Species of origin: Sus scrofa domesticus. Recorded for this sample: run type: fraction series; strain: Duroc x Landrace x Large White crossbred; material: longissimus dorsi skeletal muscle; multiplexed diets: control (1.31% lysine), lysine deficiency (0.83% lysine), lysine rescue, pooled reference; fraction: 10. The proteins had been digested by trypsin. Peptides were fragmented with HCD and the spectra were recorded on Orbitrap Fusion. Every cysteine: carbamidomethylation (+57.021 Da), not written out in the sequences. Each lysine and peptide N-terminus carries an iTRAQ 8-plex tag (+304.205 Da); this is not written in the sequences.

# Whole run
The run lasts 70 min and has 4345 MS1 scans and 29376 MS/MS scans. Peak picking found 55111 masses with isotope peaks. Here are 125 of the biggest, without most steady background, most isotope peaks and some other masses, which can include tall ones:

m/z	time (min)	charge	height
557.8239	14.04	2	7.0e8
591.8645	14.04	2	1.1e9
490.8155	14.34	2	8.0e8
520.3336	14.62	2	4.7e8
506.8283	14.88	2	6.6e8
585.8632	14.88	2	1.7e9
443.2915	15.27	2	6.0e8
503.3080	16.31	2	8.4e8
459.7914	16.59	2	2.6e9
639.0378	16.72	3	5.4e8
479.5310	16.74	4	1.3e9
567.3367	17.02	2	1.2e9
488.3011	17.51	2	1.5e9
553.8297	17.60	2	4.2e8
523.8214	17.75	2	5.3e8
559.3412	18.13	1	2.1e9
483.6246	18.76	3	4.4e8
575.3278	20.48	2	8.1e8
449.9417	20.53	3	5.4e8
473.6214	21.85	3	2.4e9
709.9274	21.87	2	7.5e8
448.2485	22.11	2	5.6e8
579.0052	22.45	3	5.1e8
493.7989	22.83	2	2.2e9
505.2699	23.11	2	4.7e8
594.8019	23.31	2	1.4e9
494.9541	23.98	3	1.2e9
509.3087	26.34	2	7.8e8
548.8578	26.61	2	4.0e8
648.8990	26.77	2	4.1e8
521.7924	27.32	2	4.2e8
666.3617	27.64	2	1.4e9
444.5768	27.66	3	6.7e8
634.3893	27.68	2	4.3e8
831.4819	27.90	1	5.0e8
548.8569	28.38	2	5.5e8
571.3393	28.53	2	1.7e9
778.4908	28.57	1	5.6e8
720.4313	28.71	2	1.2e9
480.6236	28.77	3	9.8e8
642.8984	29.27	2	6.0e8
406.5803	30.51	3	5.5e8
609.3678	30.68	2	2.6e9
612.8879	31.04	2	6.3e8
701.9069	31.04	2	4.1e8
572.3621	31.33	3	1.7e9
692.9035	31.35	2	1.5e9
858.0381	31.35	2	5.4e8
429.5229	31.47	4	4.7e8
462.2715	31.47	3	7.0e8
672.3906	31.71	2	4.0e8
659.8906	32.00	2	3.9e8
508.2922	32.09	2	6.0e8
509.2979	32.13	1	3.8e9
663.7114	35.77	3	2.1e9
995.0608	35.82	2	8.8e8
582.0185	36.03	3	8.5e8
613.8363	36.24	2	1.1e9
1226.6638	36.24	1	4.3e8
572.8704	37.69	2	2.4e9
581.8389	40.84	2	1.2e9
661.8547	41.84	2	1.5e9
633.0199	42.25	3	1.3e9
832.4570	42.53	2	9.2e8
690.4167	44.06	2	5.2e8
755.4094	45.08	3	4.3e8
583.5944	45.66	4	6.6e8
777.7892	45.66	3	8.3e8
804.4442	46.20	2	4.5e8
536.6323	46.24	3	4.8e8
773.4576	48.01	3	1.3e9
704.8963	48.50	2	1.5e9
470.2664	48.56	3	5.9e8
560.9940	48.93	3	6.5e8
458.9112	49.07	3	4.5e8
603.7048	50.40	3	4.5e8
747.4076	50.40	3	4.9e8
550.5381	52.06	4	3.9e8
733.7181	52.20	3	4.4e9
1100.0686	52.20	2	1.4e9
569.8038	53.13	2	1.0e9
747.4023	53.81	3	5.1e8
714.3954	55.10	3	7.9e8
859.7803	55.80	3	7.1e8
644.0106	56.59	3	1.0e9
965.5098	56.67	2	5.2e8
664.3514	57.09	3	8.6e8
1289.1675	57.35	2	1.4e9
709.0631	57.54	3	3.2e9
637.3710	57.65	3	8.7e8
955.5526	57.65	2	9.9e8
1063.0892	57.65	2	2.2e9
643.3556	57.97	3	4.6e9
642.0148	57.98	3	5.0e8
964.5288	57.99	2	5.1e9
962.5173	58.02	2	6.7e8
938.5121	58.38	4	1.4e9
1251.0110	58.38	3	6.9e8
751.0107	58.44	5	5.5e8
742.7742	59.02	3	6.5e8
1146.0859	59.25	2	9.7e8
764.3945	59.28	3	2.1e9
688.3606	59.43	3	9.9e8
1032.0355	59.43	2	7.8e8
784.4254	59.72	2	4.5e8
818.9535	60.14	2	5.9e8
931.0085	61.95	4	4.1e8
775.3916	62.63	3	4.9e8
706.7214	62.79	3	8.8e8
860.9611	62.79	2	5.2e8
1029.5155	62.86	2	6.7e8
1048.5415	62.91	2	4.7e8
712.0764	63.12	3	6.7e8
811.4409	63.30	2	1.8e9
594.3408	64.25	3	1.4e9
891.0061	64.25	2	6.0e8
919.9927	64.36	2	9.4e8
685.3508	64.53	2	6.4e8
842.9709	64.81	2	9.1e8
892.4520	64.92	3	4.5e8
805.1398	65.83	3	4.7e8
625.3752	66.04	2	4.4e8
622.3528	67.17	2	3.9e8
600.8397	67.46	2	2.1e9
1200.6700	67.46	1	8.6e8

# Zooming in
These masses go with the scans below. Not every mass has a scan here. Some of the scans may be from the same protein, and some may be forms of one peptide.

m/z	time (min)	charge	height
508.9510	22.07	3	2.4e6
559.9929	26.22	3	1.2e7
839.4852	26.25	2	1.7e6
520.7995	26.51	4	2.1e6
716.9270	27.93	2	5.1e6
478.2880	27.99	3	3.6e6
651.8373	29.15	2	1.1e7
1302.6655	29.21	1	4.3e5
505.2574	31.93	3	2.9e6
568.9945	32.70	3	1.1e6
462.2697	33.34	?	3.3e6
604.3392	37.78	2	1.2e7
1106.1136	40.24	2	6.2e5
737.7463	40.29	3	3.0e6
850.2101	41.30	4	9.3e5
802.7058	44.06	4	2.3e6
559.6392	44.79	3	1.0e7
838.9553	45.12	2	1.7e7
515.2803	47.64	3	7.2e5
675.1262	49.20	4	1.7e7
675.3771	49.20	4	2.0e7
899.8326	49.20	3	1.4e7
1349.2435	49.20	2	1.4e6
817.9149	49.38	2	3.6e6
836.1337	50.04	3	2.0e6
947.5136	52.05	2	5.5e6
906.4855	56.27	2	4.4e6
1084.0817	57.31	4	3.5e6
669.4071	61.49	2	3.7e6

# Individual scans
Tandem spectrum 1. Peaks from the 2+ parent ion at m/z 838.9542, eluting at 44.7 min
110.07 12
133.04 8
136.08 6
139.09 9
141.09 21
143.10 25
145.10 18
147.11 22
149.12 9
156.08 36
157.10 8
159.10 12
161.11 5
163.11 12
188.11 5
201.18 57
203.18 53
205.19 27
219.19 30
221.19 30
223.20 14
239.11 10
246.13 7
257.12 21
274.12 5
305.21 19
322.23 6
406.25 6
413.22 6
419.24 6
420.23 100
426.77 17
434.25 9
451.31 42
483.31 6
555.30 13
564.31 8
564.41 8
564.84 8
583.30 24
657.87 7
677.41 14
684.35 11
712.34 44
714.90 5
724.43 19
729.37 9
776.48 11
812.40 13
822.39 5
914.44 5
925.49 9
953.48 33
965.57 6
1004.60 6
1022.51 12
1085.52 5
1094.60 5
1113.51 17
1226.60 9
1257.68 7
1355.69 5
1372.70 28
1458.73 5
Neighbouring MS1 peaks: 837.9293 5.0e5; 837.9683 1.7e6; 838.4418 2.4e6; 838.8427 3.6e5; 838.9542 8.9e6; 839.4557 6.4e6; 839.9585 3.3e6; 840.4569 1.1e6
Best hit: DYEQICLK
Estimated confidence: near certain
Identified fragments: y(1) = 451.31; y(3) = 724.43; y(5) = 965.57; y(6) = 1094.60; y(7) = 1257.68; b(1) = 420.23; b(2) = 583.30; b(3) = 712.34; b(5) = 953.48; b(6) = 1113.51; b(7) = 1226.60; b(4)-H2O = 822.39; a(2) = 555.30; a(3) = 684.35; a(5) = 925.49; a(6) = 1085.52; immonium C(cam) = 133.04; immonium Y = 136.08

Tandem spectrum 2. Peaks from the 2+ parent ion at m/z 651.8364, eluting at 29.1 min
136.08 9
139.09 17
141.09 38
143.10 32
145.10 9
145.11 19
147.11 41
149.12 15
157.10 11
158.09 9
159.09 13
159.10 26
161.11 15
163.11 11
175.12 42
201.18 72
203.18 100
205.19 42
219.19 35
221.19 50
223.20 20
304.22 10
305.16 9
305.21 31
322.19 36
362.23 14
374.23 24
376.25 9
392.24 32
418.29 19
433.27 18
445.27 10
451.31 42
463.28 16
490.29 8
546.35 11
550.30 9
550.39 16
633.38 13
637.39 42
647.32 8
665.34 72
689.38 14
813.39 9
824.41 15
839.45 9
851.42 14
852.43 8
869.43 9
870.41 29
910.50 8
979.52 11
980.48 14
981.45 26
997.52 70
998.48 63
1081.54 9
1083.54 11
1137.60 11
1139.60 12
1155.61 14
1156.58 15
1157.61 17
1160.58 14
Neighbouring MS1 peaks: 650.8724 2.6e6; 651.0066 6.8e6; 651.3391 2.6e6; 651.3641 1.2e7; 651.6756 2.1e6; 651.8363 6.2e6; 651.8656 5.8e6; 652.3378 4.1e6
Best hit: QGAQYEFR
Estimated confidence: very likely
Identified fragments: y(1) = 175.12; y(2) = 322.19; y(6) = 813.39; y(7) = 870.41; b(1) = 433.27; b(2) = 490.29; b(4) = 689.38; b(5) = 852.43; y(1)-NH3 = 158.09; y(2)-NH3 = 305.16; immonium Y = 136.08; whole tag = 305.21

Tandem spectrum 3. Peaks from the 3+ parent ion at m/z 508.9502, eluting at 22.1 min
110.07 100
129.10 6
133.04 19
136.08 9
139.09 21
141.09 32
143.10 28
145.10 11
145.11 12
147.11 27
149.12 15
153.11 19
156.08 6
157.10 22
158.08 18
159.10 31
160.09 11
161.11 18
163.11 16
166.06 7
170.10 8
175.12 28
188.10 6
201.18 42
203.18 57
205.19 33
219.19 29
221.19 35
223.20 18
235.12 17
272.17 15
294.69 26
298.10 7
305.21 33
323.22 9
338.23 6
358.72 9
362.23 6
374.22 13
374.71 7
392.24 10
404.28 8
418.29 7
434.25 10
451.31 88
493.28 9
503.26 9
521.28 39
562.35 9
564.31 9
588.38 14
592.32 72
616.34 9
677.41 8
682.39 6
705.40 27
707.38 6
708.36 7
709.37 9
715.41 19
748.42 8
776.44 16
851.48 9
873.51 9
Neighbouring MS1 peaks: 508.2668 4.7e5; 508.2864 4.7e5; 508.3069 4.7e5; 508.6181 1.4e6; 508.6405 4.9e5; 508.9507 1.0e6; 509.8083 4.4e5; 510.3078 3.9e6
Best hit: SEALACHK selected as M+1
Estimated confidence: near certain
Identified fragments: y(1) = 451.31; y(2) = 588.38; y(2)^2 = 294.69; y(3)^2 = 374.71; b(1) = 392.24; b(2) = 521.28; b(3) = 592.32; b(4) = 705.40; b(5) = 776.44; b(2)-H2O = 503.26; a(2) = 493.28; a(4) = 677.41; immonium H = 110.07; immonium C(cam) = 133.04; whole tag = 305.21

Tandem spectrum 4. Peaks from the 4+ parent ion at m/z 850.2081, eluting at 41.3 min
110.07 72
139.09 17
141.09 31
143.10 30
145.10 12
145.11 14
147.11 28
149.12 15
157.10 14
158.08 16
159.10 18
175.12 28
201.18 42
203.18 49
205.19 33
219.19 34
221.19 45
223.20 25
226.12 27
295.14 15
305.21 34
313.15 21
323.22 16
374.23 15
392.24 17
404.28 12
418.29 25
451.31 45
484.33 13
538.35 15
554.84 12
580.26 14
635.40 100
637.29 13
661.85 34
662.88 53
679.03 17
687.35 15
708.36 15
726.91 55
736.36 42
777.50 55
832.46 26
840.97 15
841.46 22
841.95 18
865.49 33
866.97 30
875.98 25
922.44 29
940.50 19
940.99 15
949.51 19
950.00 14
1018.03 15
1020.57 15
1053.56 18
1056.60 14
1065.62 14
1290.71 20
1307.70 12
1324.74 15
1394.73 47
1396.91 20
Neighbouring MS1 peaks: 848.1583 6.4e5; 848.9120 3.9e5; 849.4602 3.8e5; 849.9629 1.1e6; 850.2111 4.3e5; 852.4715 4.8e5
Best hit: LKEETDQPNSFHAPQSITEPSK selected as M+2
Estimated confidence: near certain
Identified fragments: y(1) = 451.31; y(2) = 538.35; y(3) = 635.40; y(5) = 865.49; y(7) = 1065.62; y(9) = 1290.71; y(13)^2 = 866.97; b(1) = 418.29; b(4)^2 = 554.84; b(6) = 1324.74; b(6)^2 = 662.88; b(7)^2 = 726.91; b(9)^2 = 832.46; b(10)^2 = 875.98; b(11)^2 = 949.51; b(12)^2 = 1018.03; b(12)^3 = 679.03; b(13)^2 = 1053.56; b(11)-H2O^2 = 940.50; b(11)-NH3^2 = 940.99; b(18)-H2O^2 = 1307.70; int PQS-H2O = 295.14; int PQS = 313.15; immonium H = 110.07

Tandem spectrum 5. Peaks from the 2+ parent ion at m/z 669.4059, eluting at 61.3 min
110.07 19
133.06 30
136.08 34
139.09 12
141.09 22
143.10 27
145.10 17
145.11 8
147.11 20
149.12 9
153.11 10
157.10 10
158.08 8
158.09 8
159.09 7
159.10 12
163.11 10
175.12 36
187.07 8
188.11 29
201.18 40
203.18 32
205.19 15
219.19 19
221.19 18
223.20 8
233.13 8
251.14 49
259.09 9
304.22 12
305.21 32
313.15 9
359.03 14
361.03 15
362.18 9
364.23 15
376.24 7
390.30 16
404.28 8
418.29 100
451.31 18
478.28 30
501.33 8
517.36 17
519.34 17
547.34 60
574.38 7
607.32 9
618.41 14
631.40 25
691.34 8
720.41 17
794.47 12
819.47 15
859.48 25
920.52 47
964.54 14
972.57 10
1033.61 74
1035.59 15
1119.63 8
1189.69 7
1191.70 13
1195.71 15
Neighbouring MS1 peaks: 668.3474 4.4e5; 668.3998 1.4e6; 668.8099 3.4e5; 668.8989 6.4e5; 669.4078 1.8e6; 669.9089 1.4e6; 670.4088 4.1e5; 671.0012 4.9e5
Best hit: LTVIEVGFR
Estimated confidence: near certain
Identified fragments: y(1) = 175.12; y(4) = 478.28; y(5) = 607.32; y(6) = 720.41; y(7) = 819.47; y(8) = 920.52; b(1) = 418.29; b(2) = 519.34; b(3) = 618.41; y(1)-NH3 = 158.09; y(3)-NH3 = 362.18; b(2)-H2O = 501.33

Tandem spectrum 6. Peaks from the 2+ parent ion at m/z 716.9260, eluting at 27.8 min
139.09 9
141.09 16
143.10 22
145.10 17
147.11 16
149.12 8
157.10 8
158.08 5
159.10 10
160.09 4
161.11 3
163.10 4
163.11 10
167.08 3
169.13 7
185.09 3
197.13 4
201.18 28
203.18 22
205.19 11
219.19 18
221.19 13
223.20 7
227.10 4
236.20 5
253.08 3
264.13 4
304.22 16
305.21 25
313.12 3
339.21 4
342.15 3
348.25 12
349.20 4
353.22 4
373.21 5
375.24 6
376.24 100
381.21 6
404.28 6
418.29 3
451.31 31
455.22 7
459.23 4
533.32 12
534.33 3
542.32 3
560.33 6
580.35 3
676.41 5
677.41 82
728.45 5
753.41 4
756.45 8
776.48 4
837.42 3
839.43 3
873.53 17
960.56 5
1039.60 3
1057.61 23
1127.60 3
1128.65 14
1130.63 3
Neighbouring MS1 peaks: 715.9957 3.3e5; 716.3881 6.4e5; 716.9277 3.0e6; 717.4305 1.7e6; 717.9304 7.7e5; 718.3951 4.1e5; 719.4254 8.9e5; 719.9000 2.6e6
Best hit: APSPVPEK
Estimated confidence: near certain
Identified fragments: y(1) = 451.31; y(2) = 580.35; y(3) = 677.41; y(4) = 776.48; y(5) = 873.53; y(6) = 960.56; y(7) = 1057.61; b(1) = 376.24; b(3) = 560.33; b(5) = 756.45; y(7)-H2O = 1039.60; b(3)-H2O = 542.32; a(1) = 348.25; a(5) = 728.45; int PS-CO = 157.10; int PS-H2O = 167.08; int PV-CO = 169.13; int PS = 185.09; int PV = 197.13; int PE = 227.10; int PSPV = 381.21

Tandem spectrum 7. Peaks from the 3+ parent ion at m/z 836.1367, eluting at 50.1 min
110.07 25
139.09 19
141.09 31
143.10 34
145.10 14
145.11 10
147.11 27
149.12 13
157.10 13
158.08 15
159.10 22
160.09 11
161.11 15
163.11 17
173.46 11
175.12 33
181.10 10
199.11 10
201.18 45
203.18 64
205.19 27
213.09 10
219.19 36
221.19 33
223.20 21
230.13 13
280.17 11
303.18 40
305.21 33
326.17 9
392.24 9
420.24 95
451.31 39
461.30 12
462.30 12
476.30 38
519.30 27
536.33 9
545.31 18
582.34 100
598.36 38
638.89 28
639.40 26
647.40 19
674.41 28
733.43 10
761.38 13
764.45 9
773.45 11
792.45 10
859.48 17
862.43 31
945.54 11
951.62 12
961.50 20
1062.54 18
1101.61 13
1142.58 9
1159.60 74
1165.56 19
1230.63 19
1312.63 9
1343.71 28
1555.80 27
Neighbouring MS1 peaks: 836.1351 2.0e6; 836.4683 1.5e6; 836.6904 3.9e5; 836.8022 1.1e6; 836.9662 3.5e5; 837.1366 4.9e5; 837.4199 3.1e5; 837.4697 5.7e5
Best hit: DVKPDLAPTVTSELEQR
Estimated confidence: near certain
Identified fragments: y(1) = 175.12; y(2) = 303.18; y(4) = 545.31; y(6) = 761.38; y(7) = 862.43; y(8) = 961.50; y(9) = 1062.54; y(10) = 1159.60; y(11) = 1230.63; y(12) = 1343.71; y(14) = 1555.80; b(1) = 420.24; b(2) = 519.30; b(3) = 951.62; b(3)^2 = 476.30; b(5)^2 = 582.34; b(6)^2 = 638.89; b(7)^2 = 674.41; b(9)^2 = 773.45; y(10)-NH3 = 1142.58; b(9)-H2O^2 = 764.45; a(1) = 392.24; int PT-H2O = 181.10; int PT = 199.11; int PD = 213.09; int PDL = 326.17

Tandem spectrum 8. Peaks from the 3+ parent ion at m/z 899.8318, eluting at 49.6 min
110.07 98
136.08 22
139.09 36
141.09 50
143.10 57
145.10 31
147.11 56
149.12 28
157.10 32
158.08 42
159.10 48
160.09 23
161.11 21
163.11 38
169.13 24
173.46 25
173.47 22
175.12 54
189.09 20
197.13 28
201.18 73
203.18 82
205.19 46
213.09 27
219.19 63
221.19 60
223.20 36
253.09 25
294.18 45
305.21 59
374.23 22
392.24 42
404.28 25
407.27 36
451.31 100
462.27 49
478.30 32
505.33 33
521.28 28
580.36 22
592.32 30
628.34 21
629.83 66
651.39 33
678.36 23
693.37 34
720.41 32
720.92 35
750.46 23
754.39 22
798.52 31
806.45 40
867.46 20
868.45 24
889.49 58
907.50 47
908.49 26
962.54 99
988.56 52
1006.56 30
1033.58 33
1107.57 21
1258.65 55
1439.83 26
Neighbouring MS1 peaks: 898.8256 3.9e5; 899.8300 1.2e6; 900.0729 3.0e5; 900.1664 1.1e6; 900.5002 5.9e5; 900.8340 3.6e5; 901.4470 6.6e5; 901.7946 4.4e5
Best hit: SEATLTVHDPPVIAPDVAEK
Estimated confidence: near certain
Identified fragments: y(1) = 451.31; y(2) = 580.36; y(3) = 651.39; y(4) = 750.46; y(6) = 962.54; y(7) = 1033.58; y(11) = 1439.83; b(1) = 392.24; b(2) = 521.28; b(3) = 592.32; b(4) = 693.37; b(5) = 806.45; b(6) = 907.50; b(7) = 1006.56; b(9) = 1258.65; b(9)^2 = 629.83; b(10)^2 = 678.36; b(6)-H2O = 889.49; b(7)-H2O = 988.56; int PPV = 294.18; int PPVI = 407.27; immonium H = 110.07

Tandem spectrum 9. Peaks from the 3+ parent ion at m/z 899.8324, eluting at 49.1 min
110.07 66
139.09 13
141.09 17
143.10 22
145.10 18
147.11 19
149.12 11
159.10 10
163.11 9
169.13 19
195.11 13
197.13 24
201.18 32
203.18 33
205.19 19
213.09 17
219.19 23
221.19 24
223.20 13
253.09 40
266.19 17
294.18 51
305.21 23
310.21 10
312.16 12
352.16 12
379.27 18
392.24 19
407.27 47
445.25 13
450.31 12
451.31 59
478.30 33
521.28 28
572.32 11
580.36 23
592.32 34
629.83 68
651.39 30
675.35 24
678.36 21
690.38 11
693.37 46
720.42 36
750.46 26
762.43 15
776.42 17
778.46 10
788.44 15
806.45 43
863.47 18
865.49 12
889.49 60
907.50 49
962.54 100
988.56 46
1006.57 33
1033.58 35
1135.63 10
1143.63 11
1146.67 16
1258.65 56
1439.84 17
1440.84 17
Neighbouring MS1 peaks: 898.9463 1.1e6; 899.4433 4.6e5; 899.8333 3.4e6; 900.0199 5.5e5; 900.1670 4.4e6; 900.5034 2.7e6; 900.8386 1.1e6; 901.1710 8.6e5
The same precursor as scan 8. Recurring here: scan 8's b(10)^2, y(1), y(2), y(3), y(4), y(6), y(7) and y(11).
Best hit: SEATLTVHDPPVIAPDVAEK
Estimated confidence: near certain
Identified fragments: y(1) = 451.31; y(2) = 580.36; y(3) = 651.39; y(4) = 750.46; y(5) = 865.49; y(6) = 962.54; y(7) = 1033.58; y(8) = 1146.67; y(11) = 1439.84; y(11)^2 = 720.42; b(1) = 392.24; b(2) = 521.28; b(3) = 592.32; b(4) = 693.37; b(5) = 806.45; b(6) = 907.50; b(7) = 1006.57; b(8) = 1143.63; b(8)^2 = 572.32; b(9) = 1258.65; b(9)^2 = 629.83; b(10)^2 = 678.36; b(12)^2 = 776.42; b(4)-H2O = 675.35; b(5)-H2O = 788.44; b(6)-H2O = 889.49; b(7)-H2O = 988.56; a(5) = 778.46; int PV-CO = 169.13; int PP = 195.11; int PV = 197.13; int DP = 213.09; int PPV = 294.18; int PVI = 310.21; int PDV = 312.16; int VHD = 352.16; int PPVI = 407.27; int PPVIA = 478.30; immonium H = 110.07; y(11)+i = 1440.84

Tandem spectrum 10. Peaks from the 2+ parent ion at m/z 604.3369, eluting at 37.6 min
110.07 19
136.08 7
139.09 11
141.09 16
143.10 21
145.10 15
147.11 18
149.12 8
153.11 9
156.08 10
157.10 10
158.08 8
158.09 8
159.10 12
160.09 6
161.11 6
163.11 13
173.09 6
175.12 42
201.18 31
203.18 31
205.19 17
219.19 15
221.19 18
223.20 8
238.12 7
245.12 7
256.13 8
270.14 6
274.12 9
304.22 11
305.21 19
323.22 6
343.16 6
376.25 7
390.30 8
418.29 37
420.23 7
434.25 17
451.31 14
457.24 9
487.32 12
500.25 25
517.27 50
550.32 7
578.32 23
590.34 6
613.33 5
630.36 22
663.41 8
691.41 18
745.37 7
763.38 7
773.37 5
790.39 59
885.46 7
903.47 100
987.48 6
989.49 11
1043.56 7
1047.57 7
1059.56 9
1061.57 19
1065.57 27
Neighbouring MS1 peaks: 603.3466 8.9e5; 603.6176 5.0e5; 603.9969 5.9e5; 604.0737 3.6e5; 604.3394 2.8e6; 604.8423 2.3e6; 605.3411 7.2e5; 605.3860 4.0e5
Best hit: LCLPSASR
Estimated confidence: near certain
Identified fragments: y(1) = 175.12; y(4) = 420.23; y(5) = 517.27; y(6) = 630.36; y(7) = 790.39; b(1) = 418.29; b(2) = 578.32; b(3) = 691.41; y(1)-NH3 = 158.09; y(2)-NH3 = 245.12; y(5)-NH3 = 500.25; y(6)-NH3 = 613.33; y(7)-NH3 = 773.37; a(1) = 390.30; a(2) = 550.32; a(3) = 663.41; int PSA-H2O = 238.12; int PSA = 256.13; int PSAS = 343.16

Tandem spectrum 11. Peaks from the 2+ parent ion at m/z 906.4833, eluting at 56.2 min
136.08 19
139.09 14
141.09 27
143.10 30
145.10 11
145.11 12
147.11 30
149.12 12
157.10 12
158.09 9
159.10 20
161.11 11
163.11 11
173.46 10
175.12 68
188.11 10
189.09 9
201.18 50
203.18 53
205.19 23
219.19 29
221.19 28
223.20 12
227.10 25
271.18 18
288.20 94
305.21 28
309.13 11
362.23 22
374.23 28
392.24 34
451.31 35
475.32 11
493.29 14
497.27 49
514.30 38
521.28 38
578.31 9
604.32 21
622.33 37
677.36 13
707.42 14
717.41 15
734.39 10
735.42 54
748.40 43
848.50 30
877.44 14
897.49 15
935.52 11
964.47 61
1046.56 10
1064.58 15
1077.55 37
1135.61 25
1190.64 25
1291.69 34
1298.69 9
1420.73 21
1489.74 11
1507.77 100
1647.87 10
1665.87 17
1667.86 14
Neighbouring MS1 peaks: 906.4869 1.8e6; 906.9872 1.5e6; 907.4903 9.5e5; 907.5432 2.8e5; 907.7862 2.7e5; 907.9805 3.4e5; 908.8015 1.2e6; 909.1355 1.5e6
Best hit: SETLISEAYPEIR
Estimated confidence: near certain
Identified fragments: y(1) = 175.12; y(2) = 288.20; y(4) = 514.30; y(5) = 677.36; y(6) = 748.40; y(7) = 877.44; y(8) = 964.47; y(9) = 1077.55; y(10) = 1190.64; y(11) = 1291.69; y(12) = 1420.73; b(1) = 392.24; b(2) = 521.28; b(3) = 622.33; b(4) = 735.42; b(5) = 848.50; b(6) = 935.52; b(7) = 1064.58; b(8) = 1135.61; b(9) = 1298.69; y(1)-NH3 = 158.09; y(2)-NH3 = 271.18; y(4)-NH3 = 497.27; b(3)-H2O = 604.32; b(4)-H2O = 717.41; b(7)-H2O = 1046.56; a(2) = 493.29; a(4) = 707.42; p-H2O^2 = 897.49; int PE = 227.10; immonium Y = 136.08

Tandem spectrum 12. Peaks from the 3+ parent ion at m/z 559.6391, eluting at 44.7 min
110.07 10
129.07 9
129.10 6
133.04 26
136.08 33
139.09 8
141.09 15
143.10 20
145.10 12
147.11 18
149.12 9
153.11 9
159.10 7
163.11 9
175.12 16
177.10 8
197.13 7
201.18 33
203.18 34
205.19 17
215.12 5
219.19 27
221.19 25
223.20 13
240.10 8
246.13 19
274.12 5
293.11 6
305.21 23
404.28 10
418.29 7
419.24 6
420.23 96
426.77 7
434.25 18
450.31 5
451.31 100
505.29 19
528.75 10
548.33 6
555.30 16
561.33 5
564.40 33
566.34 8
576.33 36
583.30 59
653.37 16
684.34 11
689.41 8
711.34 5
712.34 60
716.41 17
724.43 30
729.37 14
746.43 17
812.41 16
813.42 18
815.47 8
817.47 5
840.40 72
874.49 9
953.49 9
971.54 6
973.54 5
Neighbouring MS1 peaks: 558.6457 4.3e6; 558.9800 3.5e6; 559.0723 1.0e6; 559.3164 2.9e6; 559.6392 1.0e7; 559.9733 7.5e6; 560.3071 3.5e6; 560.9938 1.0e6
The same neutral mass as scan 1, at another charge and at about the same time. The peaks in common include scan 1's b(1), b(2), b(3), y(1) and y(3).
Best hit: DYEQICLK
Estimated confidence: near certain
Identified fragments: y(1) = 451.31; y(2) = 564.40; y(3) = 724.43; b(1) = 420.23; b(2) = 583.30; b(3) = 712.34; b(4) = 840.40; a(2) = 555.30; a(3) = 684.34; a(4) = 812.41; int IC-CO = 246.13; int IC = 274.12; int YE = 293.11; immonium C(cam) = 133.04; immonium Y = 136.08
Looks chimeric with: EAALGAGFSDK, charge 3, m/z 558.65; its peaks: b(2) = 505.29; y(2) = 566.34; b(3) = 576.33; y(3) = 653.37; b(4) = 689.41; b(5) = 746.43; b(7) = 874.49

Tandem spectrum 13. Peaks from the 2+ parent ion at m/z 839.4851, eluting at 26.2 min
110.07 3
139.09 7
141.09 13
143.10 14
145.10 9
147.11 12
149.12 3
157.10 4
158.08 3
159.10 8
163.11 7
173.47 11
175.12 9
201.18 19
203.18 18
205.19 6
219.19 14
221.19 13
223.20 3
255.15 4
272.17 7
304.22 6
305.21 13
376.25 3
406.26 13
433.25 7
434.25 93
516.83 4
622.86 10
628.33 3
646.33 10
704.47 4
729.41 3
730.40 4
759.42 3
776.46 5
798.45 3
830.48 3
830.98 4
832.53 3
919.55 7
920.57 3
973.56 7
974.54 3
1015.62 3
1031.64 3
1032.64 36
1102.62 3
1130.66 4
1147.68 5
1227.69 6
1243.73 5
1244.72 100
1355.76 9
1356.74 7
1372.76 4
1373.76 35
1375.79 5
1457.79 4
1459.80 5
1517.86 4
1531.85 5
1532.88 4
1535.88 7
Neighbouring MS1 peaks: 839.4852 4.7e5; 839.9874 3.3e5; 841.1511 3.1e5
Best hit: EPDLSQKPR
Estimated confidence: near certain
Identified fragments: y(1) = 175.12; y(2) = 272.17; y(3) = 704.47; y(4) = 832.53; y(5) = 919.55; y(6) = 1032.64; y(6)^2 = 516.83; y(7) = 1147.68; y(8) = 1244.72; y(8)^2 = 622.86; b(1) = 434.25; b(3) = 646.33; b(4) = 759.42; y(2)-NH3 = 255.15; y(6)-NH3 = 1015.62; y(7)-NH3 = 1130.66; y(8)-NH3 = 1227.69; b(3)-H2O = 628.33; a(1) = 406.26; p-H2O^2 = 830.48; p-NH3^2 = 830.98

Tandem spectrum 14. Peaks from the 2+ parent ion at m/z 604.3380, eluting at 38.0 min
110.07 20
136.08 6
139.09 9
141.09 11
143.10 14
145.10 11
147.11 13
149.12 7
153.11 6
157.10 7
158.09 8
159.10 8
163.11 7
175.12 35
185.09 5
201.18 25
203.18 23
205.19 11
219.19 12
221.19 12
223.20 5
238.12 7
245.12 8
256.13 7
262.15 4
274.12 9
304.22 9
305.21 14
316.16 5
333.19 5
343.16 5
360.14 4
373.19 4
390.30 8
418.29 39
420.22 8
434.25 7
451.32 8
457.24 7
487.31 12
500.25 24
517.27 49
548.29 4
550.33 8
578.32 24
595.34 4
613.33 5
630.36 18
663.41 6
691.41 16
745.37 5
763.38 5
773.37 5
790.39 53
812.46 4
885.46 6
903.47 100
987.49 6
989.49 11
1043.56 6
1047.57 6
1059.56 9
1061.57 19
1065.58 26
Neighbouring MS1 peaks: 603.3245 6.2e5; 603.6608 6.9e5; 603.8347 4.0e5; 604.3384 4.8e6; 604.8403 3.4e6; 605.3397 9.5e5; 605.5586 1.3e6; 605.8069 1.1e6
The same precursor as scan 10 and at about the same time. Shared peaks include scan 10's b(1), b(2), b(3), y(1), y(4), y(5), y(6) and y(7).
Best hit: LCLPSASR
Estimated confidence: near certain
Identified fragments: y(1) = 175.12; y(2) = 262.15; y(3) = 333.19; y(4) = 420.22; y(5) = 517.27; y(6) = 630.36; y(7) = 790.39; b(1) = 418.29; b(2) = 578.32; b(3) = 691.41; y(1)-NH3 = 158.09; y(2)-NH3 = 245.12; y(3)-NH3 = 316.16; y(5)-NH3 = 500.25; y(6)-NH3 = 613.33; y(7)-NH3 = 773.37; a(1) = 390.30; a(2) = 550.33; a(3) = 663.41; p-H2O^2 = 595.34; int PSA-H2O = 238.12; int PSA = 256.13; int PSAS = 343.16

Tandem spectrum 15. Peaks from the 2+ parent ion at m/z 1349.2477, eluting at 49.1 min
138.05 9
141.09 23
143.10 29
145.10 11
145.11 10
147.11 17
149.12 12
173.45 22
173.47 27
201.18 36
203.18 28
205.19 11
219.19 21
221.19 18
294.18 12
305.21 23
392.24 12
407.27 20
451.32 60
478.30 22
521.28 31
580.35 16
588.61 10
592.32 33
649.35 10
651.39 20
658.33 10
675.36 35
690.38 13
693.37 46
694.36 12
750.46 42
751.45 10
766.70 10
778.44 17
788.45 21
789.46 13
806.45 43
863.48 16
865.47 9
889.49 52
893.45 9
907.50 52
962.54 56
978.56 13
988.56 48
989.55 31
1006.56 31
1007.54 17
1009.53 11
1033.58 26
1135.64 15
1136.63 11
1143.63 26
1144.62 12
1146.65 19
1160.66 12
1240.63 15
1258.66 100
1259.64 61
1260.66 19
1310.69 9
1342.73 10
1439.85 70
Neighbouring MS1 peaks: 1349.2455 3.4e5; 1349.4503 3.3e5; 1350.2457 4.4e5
The same neutral mass as scan 9, at another charge and at about the same time. The peaks in common include that scan's y(2), y(3), y(4), y(5), y(6), y(7), y(8) and y(11).
Best hit: SEATLTVHDPPVIAPDVAEK
Estimated confidence: near certain
Identified fragments: y(1) = 451.32; y(2) = 580.35; y(3) = 651.39; y(4) = 750.46; y(5) = 865.47; y(6) = 962.54; y(7) = 1033.58; y(8) = 1146.65; y(11) = 1439.85; b(1) = 392.24; b(2) = 521.28; b(3) = 592.32; b(4) = 693.37; b(5) = 806.45; b(6) = 907.50; b(7) = 1006.56; b(8) = 1143.63; b(9) = 1258.66; y(19)-H2O^2 = 1144.62; b(4)-H2O = 675.36; b(5)-H2O = 788.45; b(6)-H2O = 889.49; b(7)-H2O = 988.56; b(9)-H2O = 1240.63; int PPVI = 407.27; whole tag = 305.21

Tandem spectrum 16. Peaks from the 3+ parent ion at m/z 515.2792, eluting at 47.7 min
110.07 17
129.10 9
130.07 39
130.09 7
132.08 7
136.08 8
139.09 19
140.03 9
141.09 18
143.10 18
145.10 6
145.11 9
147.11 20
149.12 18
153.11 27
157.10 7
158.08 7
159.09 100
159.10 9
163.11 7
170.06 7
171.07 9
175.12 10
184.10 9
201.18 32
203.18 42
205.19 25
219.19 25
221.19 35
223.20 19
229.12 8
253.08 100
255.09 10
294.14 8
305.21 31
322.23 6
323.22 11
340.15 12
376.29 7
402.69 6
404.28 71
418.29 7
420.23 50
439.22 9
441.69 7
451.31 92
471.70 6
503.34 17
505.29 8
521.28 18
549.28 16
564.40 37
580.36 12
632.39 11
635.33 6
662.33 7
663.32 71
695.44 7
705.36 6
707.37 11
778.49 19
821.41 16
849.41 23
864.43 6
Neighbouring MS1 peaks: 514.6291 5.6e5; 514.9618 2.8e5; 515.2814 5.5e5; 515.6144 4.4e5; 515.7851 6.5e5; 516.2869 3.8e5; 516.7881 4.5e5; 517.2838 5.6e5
Best hit: DENWMLK
Estimated confidence: very likely
Identified fragments: y(1) = 451.31; y(2) = 564.40; y(3) = 695.44; b(1) = 420.23; b(2) = 549.28; b(3) = 663.32; b(4) = 849.41; a(2) = 521.28; a(3) = 635.33; a(4) = 821.41; immonium W = 159.09

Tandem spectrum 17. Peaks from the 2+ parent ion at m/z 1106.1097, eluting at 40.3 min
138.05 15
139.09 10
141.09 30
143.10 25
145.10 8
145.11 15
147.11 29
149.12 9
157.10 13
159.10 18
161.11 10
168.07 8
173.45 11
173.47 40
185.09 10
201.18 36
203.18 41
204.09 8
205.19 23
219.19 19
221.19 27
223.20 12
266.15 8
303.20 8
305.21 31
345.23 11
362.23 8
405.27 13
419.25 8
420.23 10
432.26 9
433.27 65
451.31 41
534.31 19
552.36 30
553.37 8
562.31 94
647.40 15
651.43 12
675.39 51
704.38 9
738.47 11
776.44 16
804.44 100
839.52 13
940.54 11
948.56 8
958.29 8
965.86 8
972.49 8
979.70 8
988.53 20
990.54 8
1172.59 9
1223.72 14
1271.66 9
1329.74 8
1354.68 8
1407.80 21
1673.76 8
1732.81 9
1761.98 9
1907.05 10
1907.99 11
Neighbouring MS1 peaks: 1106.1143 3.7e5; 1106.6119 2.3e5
Best hit: QEIEPSPSVTTSVTK
Estimated confidence: near certain
Identified fragments: y(1) = 451.31; y(2) = 552.36; y(3) = 651.43; y(4) = 738.47; y(5) = 839.52; y(6) = 940.54; y(9) = 1223.72; y(11) = 1407.80; b(1) = 433.27; b(2) = 562.31; b(3) = 675.39; b(4) = 804.44; b(6) = 988.53; b(8) = 1172.59; b(9) = 1271.66; b(10)-H2O = 1354.68; a(1) = 405.27; a(2) = 534.31; a(3) = 647.40; a(4) = 776.44; int PS-CO = 157.10; int PS = 185.09

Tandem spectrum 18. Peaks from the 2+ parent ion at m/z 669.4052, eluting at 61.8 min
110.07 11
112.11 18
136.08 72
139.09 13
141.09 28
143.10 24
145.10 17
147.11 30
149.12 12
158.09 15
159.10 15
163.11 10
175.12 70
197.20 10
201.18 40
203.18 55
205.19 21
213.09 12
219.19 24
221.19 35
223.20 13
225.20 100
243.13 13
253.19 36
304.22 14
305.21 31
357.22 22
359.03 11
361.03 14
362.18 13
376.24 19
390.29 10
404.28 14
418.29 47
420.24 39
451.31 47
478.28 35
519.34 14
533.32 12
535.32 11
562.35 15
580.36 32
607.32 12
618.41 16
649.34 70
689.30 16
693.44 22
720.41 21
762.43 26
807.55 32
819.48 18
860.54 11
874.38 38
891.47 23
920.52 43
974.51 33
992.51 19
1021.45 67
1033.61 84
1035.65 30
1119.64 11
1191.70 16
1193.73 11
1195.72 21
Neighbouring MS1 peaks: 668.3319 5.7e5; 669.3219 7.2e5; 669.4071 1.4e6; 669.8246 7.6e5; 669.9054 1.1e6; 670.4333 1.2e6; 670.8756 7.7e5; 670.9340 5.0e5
Same precursor as scan 5 and at about the same time. The peaks in common include that scan's b(2), b(3), y(1), y(4), y(5), y(6), y(7) and y(8).
Best hit: LTVIEVGFR
Estimated confidence: near certain
Identified fragments: y(1) = 175.12; y(4) = 478.28; y(5) = 607.32; y(6) = 720.41; y(7) = 819.48; y(8) = 920.52; b(1) = 418.29; b(2) = 519.34; b(3) = 618.41; b(5) = 860.54; y(1)-NH3 = 158.09; y(3)-NH3 = 362.18; a(1) = 390.29

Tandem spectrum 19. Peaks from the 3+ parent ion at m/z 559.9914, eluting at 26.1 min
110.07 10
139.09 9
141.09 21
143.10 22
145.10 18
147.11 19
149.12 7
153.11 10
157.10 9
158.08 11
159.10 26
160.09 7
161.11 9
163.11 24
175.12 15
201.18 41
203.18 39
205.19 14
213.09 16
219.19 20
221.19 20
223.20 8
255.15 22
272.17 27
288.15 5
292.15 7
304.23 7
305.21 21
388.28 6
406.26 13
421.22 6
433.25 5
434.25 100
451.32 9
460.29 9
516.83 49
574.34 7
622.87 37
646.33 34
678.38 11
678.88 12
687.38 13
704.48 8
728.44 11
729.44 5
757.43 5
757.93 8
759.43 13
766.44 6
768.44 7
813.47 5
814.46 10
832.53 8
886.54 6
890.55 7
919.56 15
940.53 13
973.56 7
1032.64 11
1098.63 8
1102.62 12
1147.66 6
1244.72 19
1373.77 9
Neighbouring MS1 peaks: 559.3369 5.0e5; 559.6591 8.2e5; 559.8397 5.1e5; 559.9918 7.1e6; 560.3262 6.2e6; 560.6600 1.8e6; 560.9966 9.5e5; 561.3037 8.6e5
The same neutral mass as scan 13, at another charge and at about the same time. The peaks in common include that scan's y(3), y(4), y(5), y(6), y(6)^2, y(7), y(8) and y(8)^2.
Best hit: EPDLSQKPR
Estimated confidence: near certain
Identified fragments: y(1) = 175.12; y(2) = 272.17; y(3) = 704.48; y(4) = 832.53; y(5) = 919.56; y(5)^2 = 460.29; y(6) = 1032.64; y(6)^2 = 516.83; y(7) = 1147.66; y(7)^2 = 574.34; y(8) = 1244.72; y(8)^2 = 622.87; b(1) = 434.25; b(3) = 646.33; b(4) = 759.43; y(2)-NH3 = 255.15; a(1) = 406.26; int PD = 213.09; int PDLSQK = 973.56

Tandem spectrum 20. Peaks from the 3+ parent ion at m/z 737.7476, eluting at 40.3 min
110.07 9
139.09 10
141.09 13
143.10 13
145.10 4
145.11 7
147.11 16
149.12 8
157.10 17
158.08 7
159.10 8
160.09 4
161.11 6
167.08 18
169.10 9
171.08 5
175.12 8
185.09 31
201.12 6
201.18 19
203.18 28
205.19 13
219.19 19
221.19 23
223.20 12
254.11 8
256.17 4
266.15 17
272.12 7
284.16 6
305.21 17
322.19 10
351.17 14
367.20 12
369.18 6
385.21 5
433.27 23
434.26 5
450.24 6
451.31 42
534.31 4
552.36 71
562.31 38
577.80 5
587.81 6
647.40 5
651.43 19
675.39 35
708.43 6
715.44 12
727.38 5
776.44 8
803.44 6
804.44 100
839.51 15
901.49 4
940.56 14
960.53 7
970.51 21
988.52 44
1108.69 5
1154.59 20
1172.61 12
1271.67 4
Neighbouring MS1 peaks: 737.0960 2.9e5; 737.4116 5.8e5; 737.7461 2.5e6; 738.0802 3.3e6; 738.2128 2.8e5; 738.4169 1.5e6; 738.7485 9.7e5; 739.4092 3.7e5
Same neutral mass as scan 17, at another charge and at about the same time. Recurring here: that scan's b(6), b(8), b(9), y(1), y(2), y(3), y(5) and y(6).
Best hit: QEIEPSPSVTTSVTK
Estimated confidence: near certain
Identified fragments: y(1) = 451.31; y(2) = 552.36; y(3) = 651.43; y(5) = 839.51; y(6) = 940.56; b(1) = 433.27; b(2) = 562.31; b(3) = 675.39; b(4) = 804.44; b(5) = 901.49; b(6) = 988.52; b(8) = 1172.61; b(9) = 1271.67; b(6)-H2O = 970.51; b(8)-H2O = 1154.59; a(2) = 534.31; a(3) = 647.40; a(4) = 776.44; a(6) = 960.53; int PS-CO = 157.10; int PS-H2O = 167.08; int PS = 185.09; int VT = 201.12; int SPS-H2O = 254.11; int PSV-H2O = 266.15; int SPS = 272.12; int PSV = 284.16; int PSPS = 369.18

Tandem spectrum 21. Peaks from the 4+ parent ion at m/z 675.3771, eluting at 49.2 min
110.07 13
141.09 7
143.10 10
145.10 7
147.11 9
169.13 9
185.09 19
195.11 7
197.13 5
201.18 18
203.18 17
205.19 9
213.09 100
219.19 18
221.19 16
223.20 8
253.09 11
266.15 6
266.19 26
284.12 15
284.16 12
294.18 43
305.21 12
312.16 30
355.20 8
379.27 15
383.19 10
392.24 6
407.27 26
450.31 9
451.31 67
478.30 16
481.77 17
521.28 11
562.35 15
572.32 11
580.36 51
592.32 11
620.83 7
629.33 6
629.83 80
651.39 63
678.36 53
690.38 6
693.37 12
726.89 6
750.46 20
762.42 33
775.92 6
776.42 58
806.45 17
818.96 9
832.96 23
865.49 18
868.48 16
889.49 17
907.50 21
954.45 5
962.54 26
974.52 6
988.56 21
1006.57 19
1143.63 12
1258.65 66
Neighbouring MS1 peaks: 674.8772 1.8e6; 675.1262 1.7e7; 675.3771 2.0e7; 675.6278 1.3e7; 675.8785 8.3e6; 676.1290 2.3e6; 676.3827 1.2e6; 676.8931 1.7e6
Best hit: SEATLTVHDPPVIAPDVAEK selected as M+1
Estimated confidence: near certain
Identified fragments: y(1) = 451.31; y(2) = 580.36; y(3) = 651.39; y(4) = 750.46; y(5) = 865.49; y(6) = 962.54; y(6)^2 = 481.77; b(1) = 392.24; b(2) = 521.28; b(3) = 592.32; b(4) = 693.37; b(5) = 806.45; b(6) = 907.50; b(7) = 1006.57; b(8) = 1143.63; b(8)^2 = 572.32; b(9) = 1258.65; b(9)^2 = 629.83; b(10)^2 = 678.36; b(11)^2 = 726.89; b(12)^2 = 776.42; b(13)^2 = 832.96; b(14)^2 = 868.48; b(16)^2 = 974.52; y(2)-H2O = 562.35; b(6)-H2O = 889.49; b(7)-H2O = 988.56; b(9)-H2O^2 = 620.83; int PV-CO = 169.13; int DP-CO = 185.09; int PP = 195.11; int PV = 197.13; int DP = 213.09; int HD = 253.09; int APD = 284.12; int PPV = 294.18; int PDV = 312.16; int APDV = 383.19; int PPVI = 407.27; int PPVIA = 478.30; immonium H = 110.07

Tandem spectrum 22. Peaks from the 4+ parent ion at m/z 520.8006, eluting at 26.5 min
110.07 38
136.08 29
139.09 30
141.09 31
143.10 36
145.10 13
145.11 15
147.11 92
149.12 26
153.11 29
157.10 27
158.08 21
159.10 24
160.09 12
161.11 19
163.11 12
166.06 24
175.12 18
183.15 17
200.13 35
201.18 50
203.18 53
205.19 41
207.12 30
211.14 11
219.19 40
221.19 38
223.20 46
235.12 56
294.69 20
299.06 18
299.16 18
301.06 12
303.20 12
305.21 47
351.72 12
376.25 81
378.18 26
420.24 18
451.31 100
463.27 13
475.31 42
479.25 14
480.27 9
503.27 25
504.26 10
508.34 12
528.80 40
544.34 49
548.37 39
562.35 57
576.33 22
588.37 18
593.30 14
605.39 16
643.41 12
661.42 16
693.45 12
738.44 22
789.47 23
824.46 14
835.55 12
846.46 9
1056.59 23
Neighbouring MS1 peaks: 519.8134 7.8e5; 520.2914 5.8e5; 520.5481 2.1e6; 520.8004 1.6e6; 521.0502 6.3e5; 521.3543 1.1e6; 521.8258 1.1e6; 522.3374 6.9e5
Best hit: AVSVQPHPLEEHK selected as M+1
Estimated confidence: near certain
Identified fragments: y(1) = 451.31; y(2) = 588.37; y(2)^2 = 294.69; y(4) = 846.46; y(5)^2 = 480.27; y(6) = 1056.59; y(6)^2 = 528.80; b(1) = 376.25; b(2) = 475.31; b(3) = 562.35; b(4) = 661.42; b(5) = 789.47; b(3)-H2O = 544.34; b(4)-H2O = 643.41; immonium H = 110.07

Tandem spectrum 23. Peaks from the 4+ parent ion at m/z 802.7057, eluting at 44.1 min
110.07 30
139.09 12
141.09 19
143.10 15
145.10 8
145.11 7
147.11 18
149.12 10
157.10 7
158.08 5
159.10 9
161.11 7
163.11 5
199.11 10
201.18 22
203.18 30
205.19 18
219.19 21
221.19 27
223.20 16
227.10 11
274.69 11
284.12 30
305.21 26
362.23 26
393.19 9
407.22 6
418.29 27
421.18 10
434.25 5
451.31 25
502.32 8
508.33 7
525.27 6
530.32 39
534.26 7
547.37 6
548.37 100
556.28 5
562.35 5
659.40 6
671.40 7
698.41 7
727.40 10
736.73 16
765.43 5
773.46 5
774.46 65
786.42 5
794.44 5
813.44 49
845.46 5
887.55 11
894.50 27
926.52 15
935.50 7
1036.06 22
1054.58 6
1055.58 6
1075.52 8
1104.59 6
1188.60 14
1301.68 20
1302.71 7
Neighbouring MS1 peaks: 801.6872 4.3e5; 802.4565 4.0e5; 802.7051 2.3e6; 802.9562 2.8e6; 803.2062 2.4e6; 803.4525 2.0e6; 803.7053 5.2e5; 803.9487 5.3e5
Best hit: GPAPADIQATEKPADHIIPEPK
Estimated confidence: near certain
Identified fragments: y(1) = 451.31; y(2) = 548.37; y(2)^2 = 274.69; y(4) = 774.46; y(5) = 887.55; b(1) = 362.23; b(3) = 530.32; b(5) = 698.41; b(6) = 813.44; b(7) = 926.52; b(8) = 1054.58; b(12)^2 = 894.50; b(15)^2 = 1036.06; b(16)^2 = 1104.59; b(16)^3 = 736.73; y(3)-H2O = 659.40; a(3) = 502.32; int PE-CO = 199.11; int PE = 227.10; int PAD = 284.12; int PADH = 421.18; int PADHI = 534.26; int EK = 562.35; immonium H = 110.07; b(8)+i = 1055.58

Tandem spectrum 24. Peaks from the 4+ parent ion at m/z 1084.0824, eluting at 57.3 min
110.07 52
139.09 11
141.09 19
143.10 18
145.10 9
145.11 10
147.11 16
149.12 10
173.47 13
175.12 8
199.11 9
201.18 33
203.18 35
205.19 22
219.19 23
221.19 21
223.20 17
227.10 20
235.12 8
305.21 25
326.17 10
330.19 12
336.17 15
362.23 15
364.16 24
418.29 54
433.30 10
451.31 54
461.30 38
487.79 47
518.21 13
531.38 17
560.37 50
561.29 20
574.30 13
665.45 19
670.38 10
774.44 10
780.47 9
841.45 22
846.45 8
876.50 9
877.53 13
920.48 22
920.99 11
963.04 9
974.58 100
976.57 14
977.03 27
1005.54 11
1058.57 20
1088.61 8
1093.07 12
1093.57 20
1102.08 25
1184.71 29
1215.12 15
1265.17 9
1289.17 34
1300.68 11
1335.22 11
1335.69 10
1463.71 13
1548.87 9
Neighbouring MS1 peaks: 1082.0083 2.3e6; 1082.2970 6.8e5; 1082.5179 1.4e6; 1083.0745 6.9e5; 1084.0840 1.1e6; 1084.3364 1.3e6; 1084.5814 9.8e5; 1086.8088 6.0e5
Best hit: ILSEEEKEDTGLYSPEVASVPEHPLPPDTIK selected as M+1
Estimated confidence: near certain
Identified fragments: y(1) = 451.31; y(3) = 665.45; y(4) = 780.47; y(5) = 877.53; y(6) = 974.58; y(6)^2 = 487.79; y(8) = 1184.71; y(11)^2 = 774.44; b(1) = 418.29; b(2) = 531.38; b(5) = 876.50; b(6) = 1005.54; b(9)^2 = 841.45; b(11)^2 = 920.48; b(12)^2 = 977.03; b(13)^2 = 1058.57; b(14)^2 = 1102.08; b(16)^2 = 1215.12; y(1)-H2O = 433.30; b(8)-H2O = 1548.87; b(14)-H2O^2 = 1093.07; b(14)-NH3^2 = 1093.57; int PE-CO = 199.11; int PE = 227.10; int HP = 235.12; int PEV = 326.17; int PEH = 364.16; int PEHPL = 574.30; immonium H = 110.07

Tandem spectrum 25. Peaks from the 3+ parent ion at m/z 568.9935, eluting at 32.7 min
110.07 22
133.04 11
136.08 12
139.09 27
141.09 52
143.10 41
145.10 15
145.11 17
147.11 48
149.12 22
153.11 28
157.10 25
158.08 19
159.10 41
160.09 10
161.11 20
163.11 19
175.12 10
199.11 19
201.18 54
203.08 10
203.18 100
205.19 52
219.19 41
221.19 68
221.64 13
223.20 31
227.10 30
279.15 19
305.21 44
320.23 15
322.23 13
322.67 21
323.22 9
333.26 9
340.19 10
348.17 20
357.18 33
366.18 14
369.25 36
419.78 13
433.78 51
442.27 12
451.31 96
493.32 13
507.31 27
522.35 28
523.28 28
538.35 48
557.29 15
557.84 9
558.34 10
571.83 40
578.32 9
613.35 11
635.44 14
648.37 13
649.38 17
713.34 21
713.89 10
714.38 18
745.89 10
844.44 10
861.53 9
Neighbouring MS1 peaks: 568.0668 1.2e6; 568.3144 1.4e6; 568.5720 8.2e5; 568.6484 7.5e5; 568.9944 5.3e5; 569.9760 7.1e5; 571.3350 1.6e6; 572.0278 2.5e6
Best hit: HDSSLPELAK
Estimated confidence: near certain
Identified fragments: y(1) = 451.31; y(2) = 522.35; y(3) = 635.44; y(5) = 861.53; b(1) = 442.27; b(1)^2 = 221.64; b(2) = 557.29; b(2)^2 = 279.15; b(3)^2 = 322.67; b(4)^2 = 366.18; b(5) = 844.44; b(4)-H2O = 713.34; b(4)-H2O^2 = 357.18; immonium H = 110.07

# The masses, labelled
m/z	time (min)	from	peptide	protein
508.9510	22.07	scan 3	SEALACHK selected as M+1	CMYA5
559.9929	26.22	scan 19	EPDLSQKPR	Immunoglobulin-like and fibronectin type III domain-containing protein 1 (A0A4X1SJ49)
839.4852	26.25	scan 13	EPDLSQKPR	Immunoglobulin-like and fibronectin type III domain-containing protein 1 (A0A4X1SJ49)
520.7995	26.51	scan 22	AVSVQPHPLEEHK selected as M+1	CMYA5
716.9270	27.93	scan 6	APSPVPEK	Immunoglobulin-like and fibronectin type III domain-containing protein 1 (A0A4X1SJ49)
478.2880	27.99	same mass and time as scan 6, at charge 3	APSPVPEK	Immunoglobulin-like and fibronectin type III domain-containing protein 1 (A0A4X1SJ49)
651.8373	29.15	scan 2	QGAQYEFR	Immunoglobulin-like and fibronectin type III domain-containing protein 1 (A0A4X1SJ49)
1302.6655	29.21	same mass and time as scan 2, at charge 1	QGAQYEFR	Immunoglobulin-like and fibronectin type III domain-containing protein 1 (A0A4X1SJ49)
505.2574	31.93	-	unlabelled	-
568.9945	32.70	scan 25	HDSSLPELAK	CMYA5
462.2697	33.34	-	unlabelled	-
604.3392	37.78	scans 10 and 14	LCLPSASR	Immunoglobulin-like and fibronectin type III domain-containing protein 1 (A0A4X1SJ49)
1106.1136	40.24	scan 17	QEIEPSPSVTTSVTK	CMYA5
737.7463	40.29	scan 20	QEIEPSPSVTTSVTK	CMYA5
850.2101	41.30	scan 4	LKEETDQPNSFHAPQSITEPSK selected as M+2	CMYA5
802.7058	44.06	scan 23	GPAPADIQATEKPADHIIPEPK	CMYA5
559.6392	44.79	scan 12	DYEQICLK	Immunoglobulin-like and fibronectin type III domain-containing protein 1 (A0A4X1SJ49)
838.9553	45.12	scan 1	DYEQICLK	Immunoglobulin-like and fibronectin type III domain-containing protein 1 (A0A4X1SJ49)
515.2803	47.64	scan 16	DENWMLK	CMYA5
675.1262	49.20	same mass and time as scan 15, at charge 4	SEATLTVHDPPVIAPDVAEK	Immunoglobulin-like and fibronectin type III domain-containing protein 1 (A0A4X1SJ49)
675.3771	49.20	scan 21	SEATLTVHDPPVIAPDVAEK selected as M+1	Immunoglobulin-like and fibronectin type III domain-containing protein 1 (A0A4X1SJ49)
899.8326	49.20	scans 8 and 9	SEATLTVHDPPVIAPDVAEK	Immunoglobulin-like and fibronectin type III domain-containing protein 1 (A0A4X1SJ49)
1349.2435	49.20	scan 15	SEATLTVHDPPVIAPDVAEK	Immunoglobulin-like and fibronectin type III domain-containing protein 1 (A0A4X1SJ49)
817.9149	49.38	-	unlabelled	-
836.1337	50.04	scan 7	DVKPDLAPTVTSELEQR	CMYA5
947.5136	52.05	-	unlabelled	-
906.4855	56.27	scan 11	SETLISEAYPEIR	CMYA5
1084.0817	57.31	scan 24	ILSEEEKEDTGLYSPEVASVPEHPLPPDTIK selected as M+1	CMYA5
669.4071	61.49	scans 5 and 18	LTVIEVGFR	Immunoglobulin-like and fibronectin type III domain-containing protein 1 (A0A4X1SJ49)

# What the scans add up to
- Scans 1, 2, 5, 6, 8, 9, 10, 12, 13, 14, 15, 18, 19 and 21: 7 peptides of Immunoglobulin-like and fibronectin type III domain-containing protein 1 (A0A4X1SJ49). These scans cover residues 119-127, 153-160, 178-185, 533-552, 607-614, 809-816 and 1152-1160 of its 1253 residues.
- Scans 3, 4, 7, 11, 16, 17, 20, 22, 23, 24 and 25: 10 peptides of Cardiomyopathy-associated protein 5 (CMYA5, A0A8D0USL1). These scans cover residues 1292-1322, 1713-1729, 1805-1829, 2247-2268, 2348-2354, 2679-2700, 3051-3063, 3067-3079 and 3352-3359 of its 4431 residues.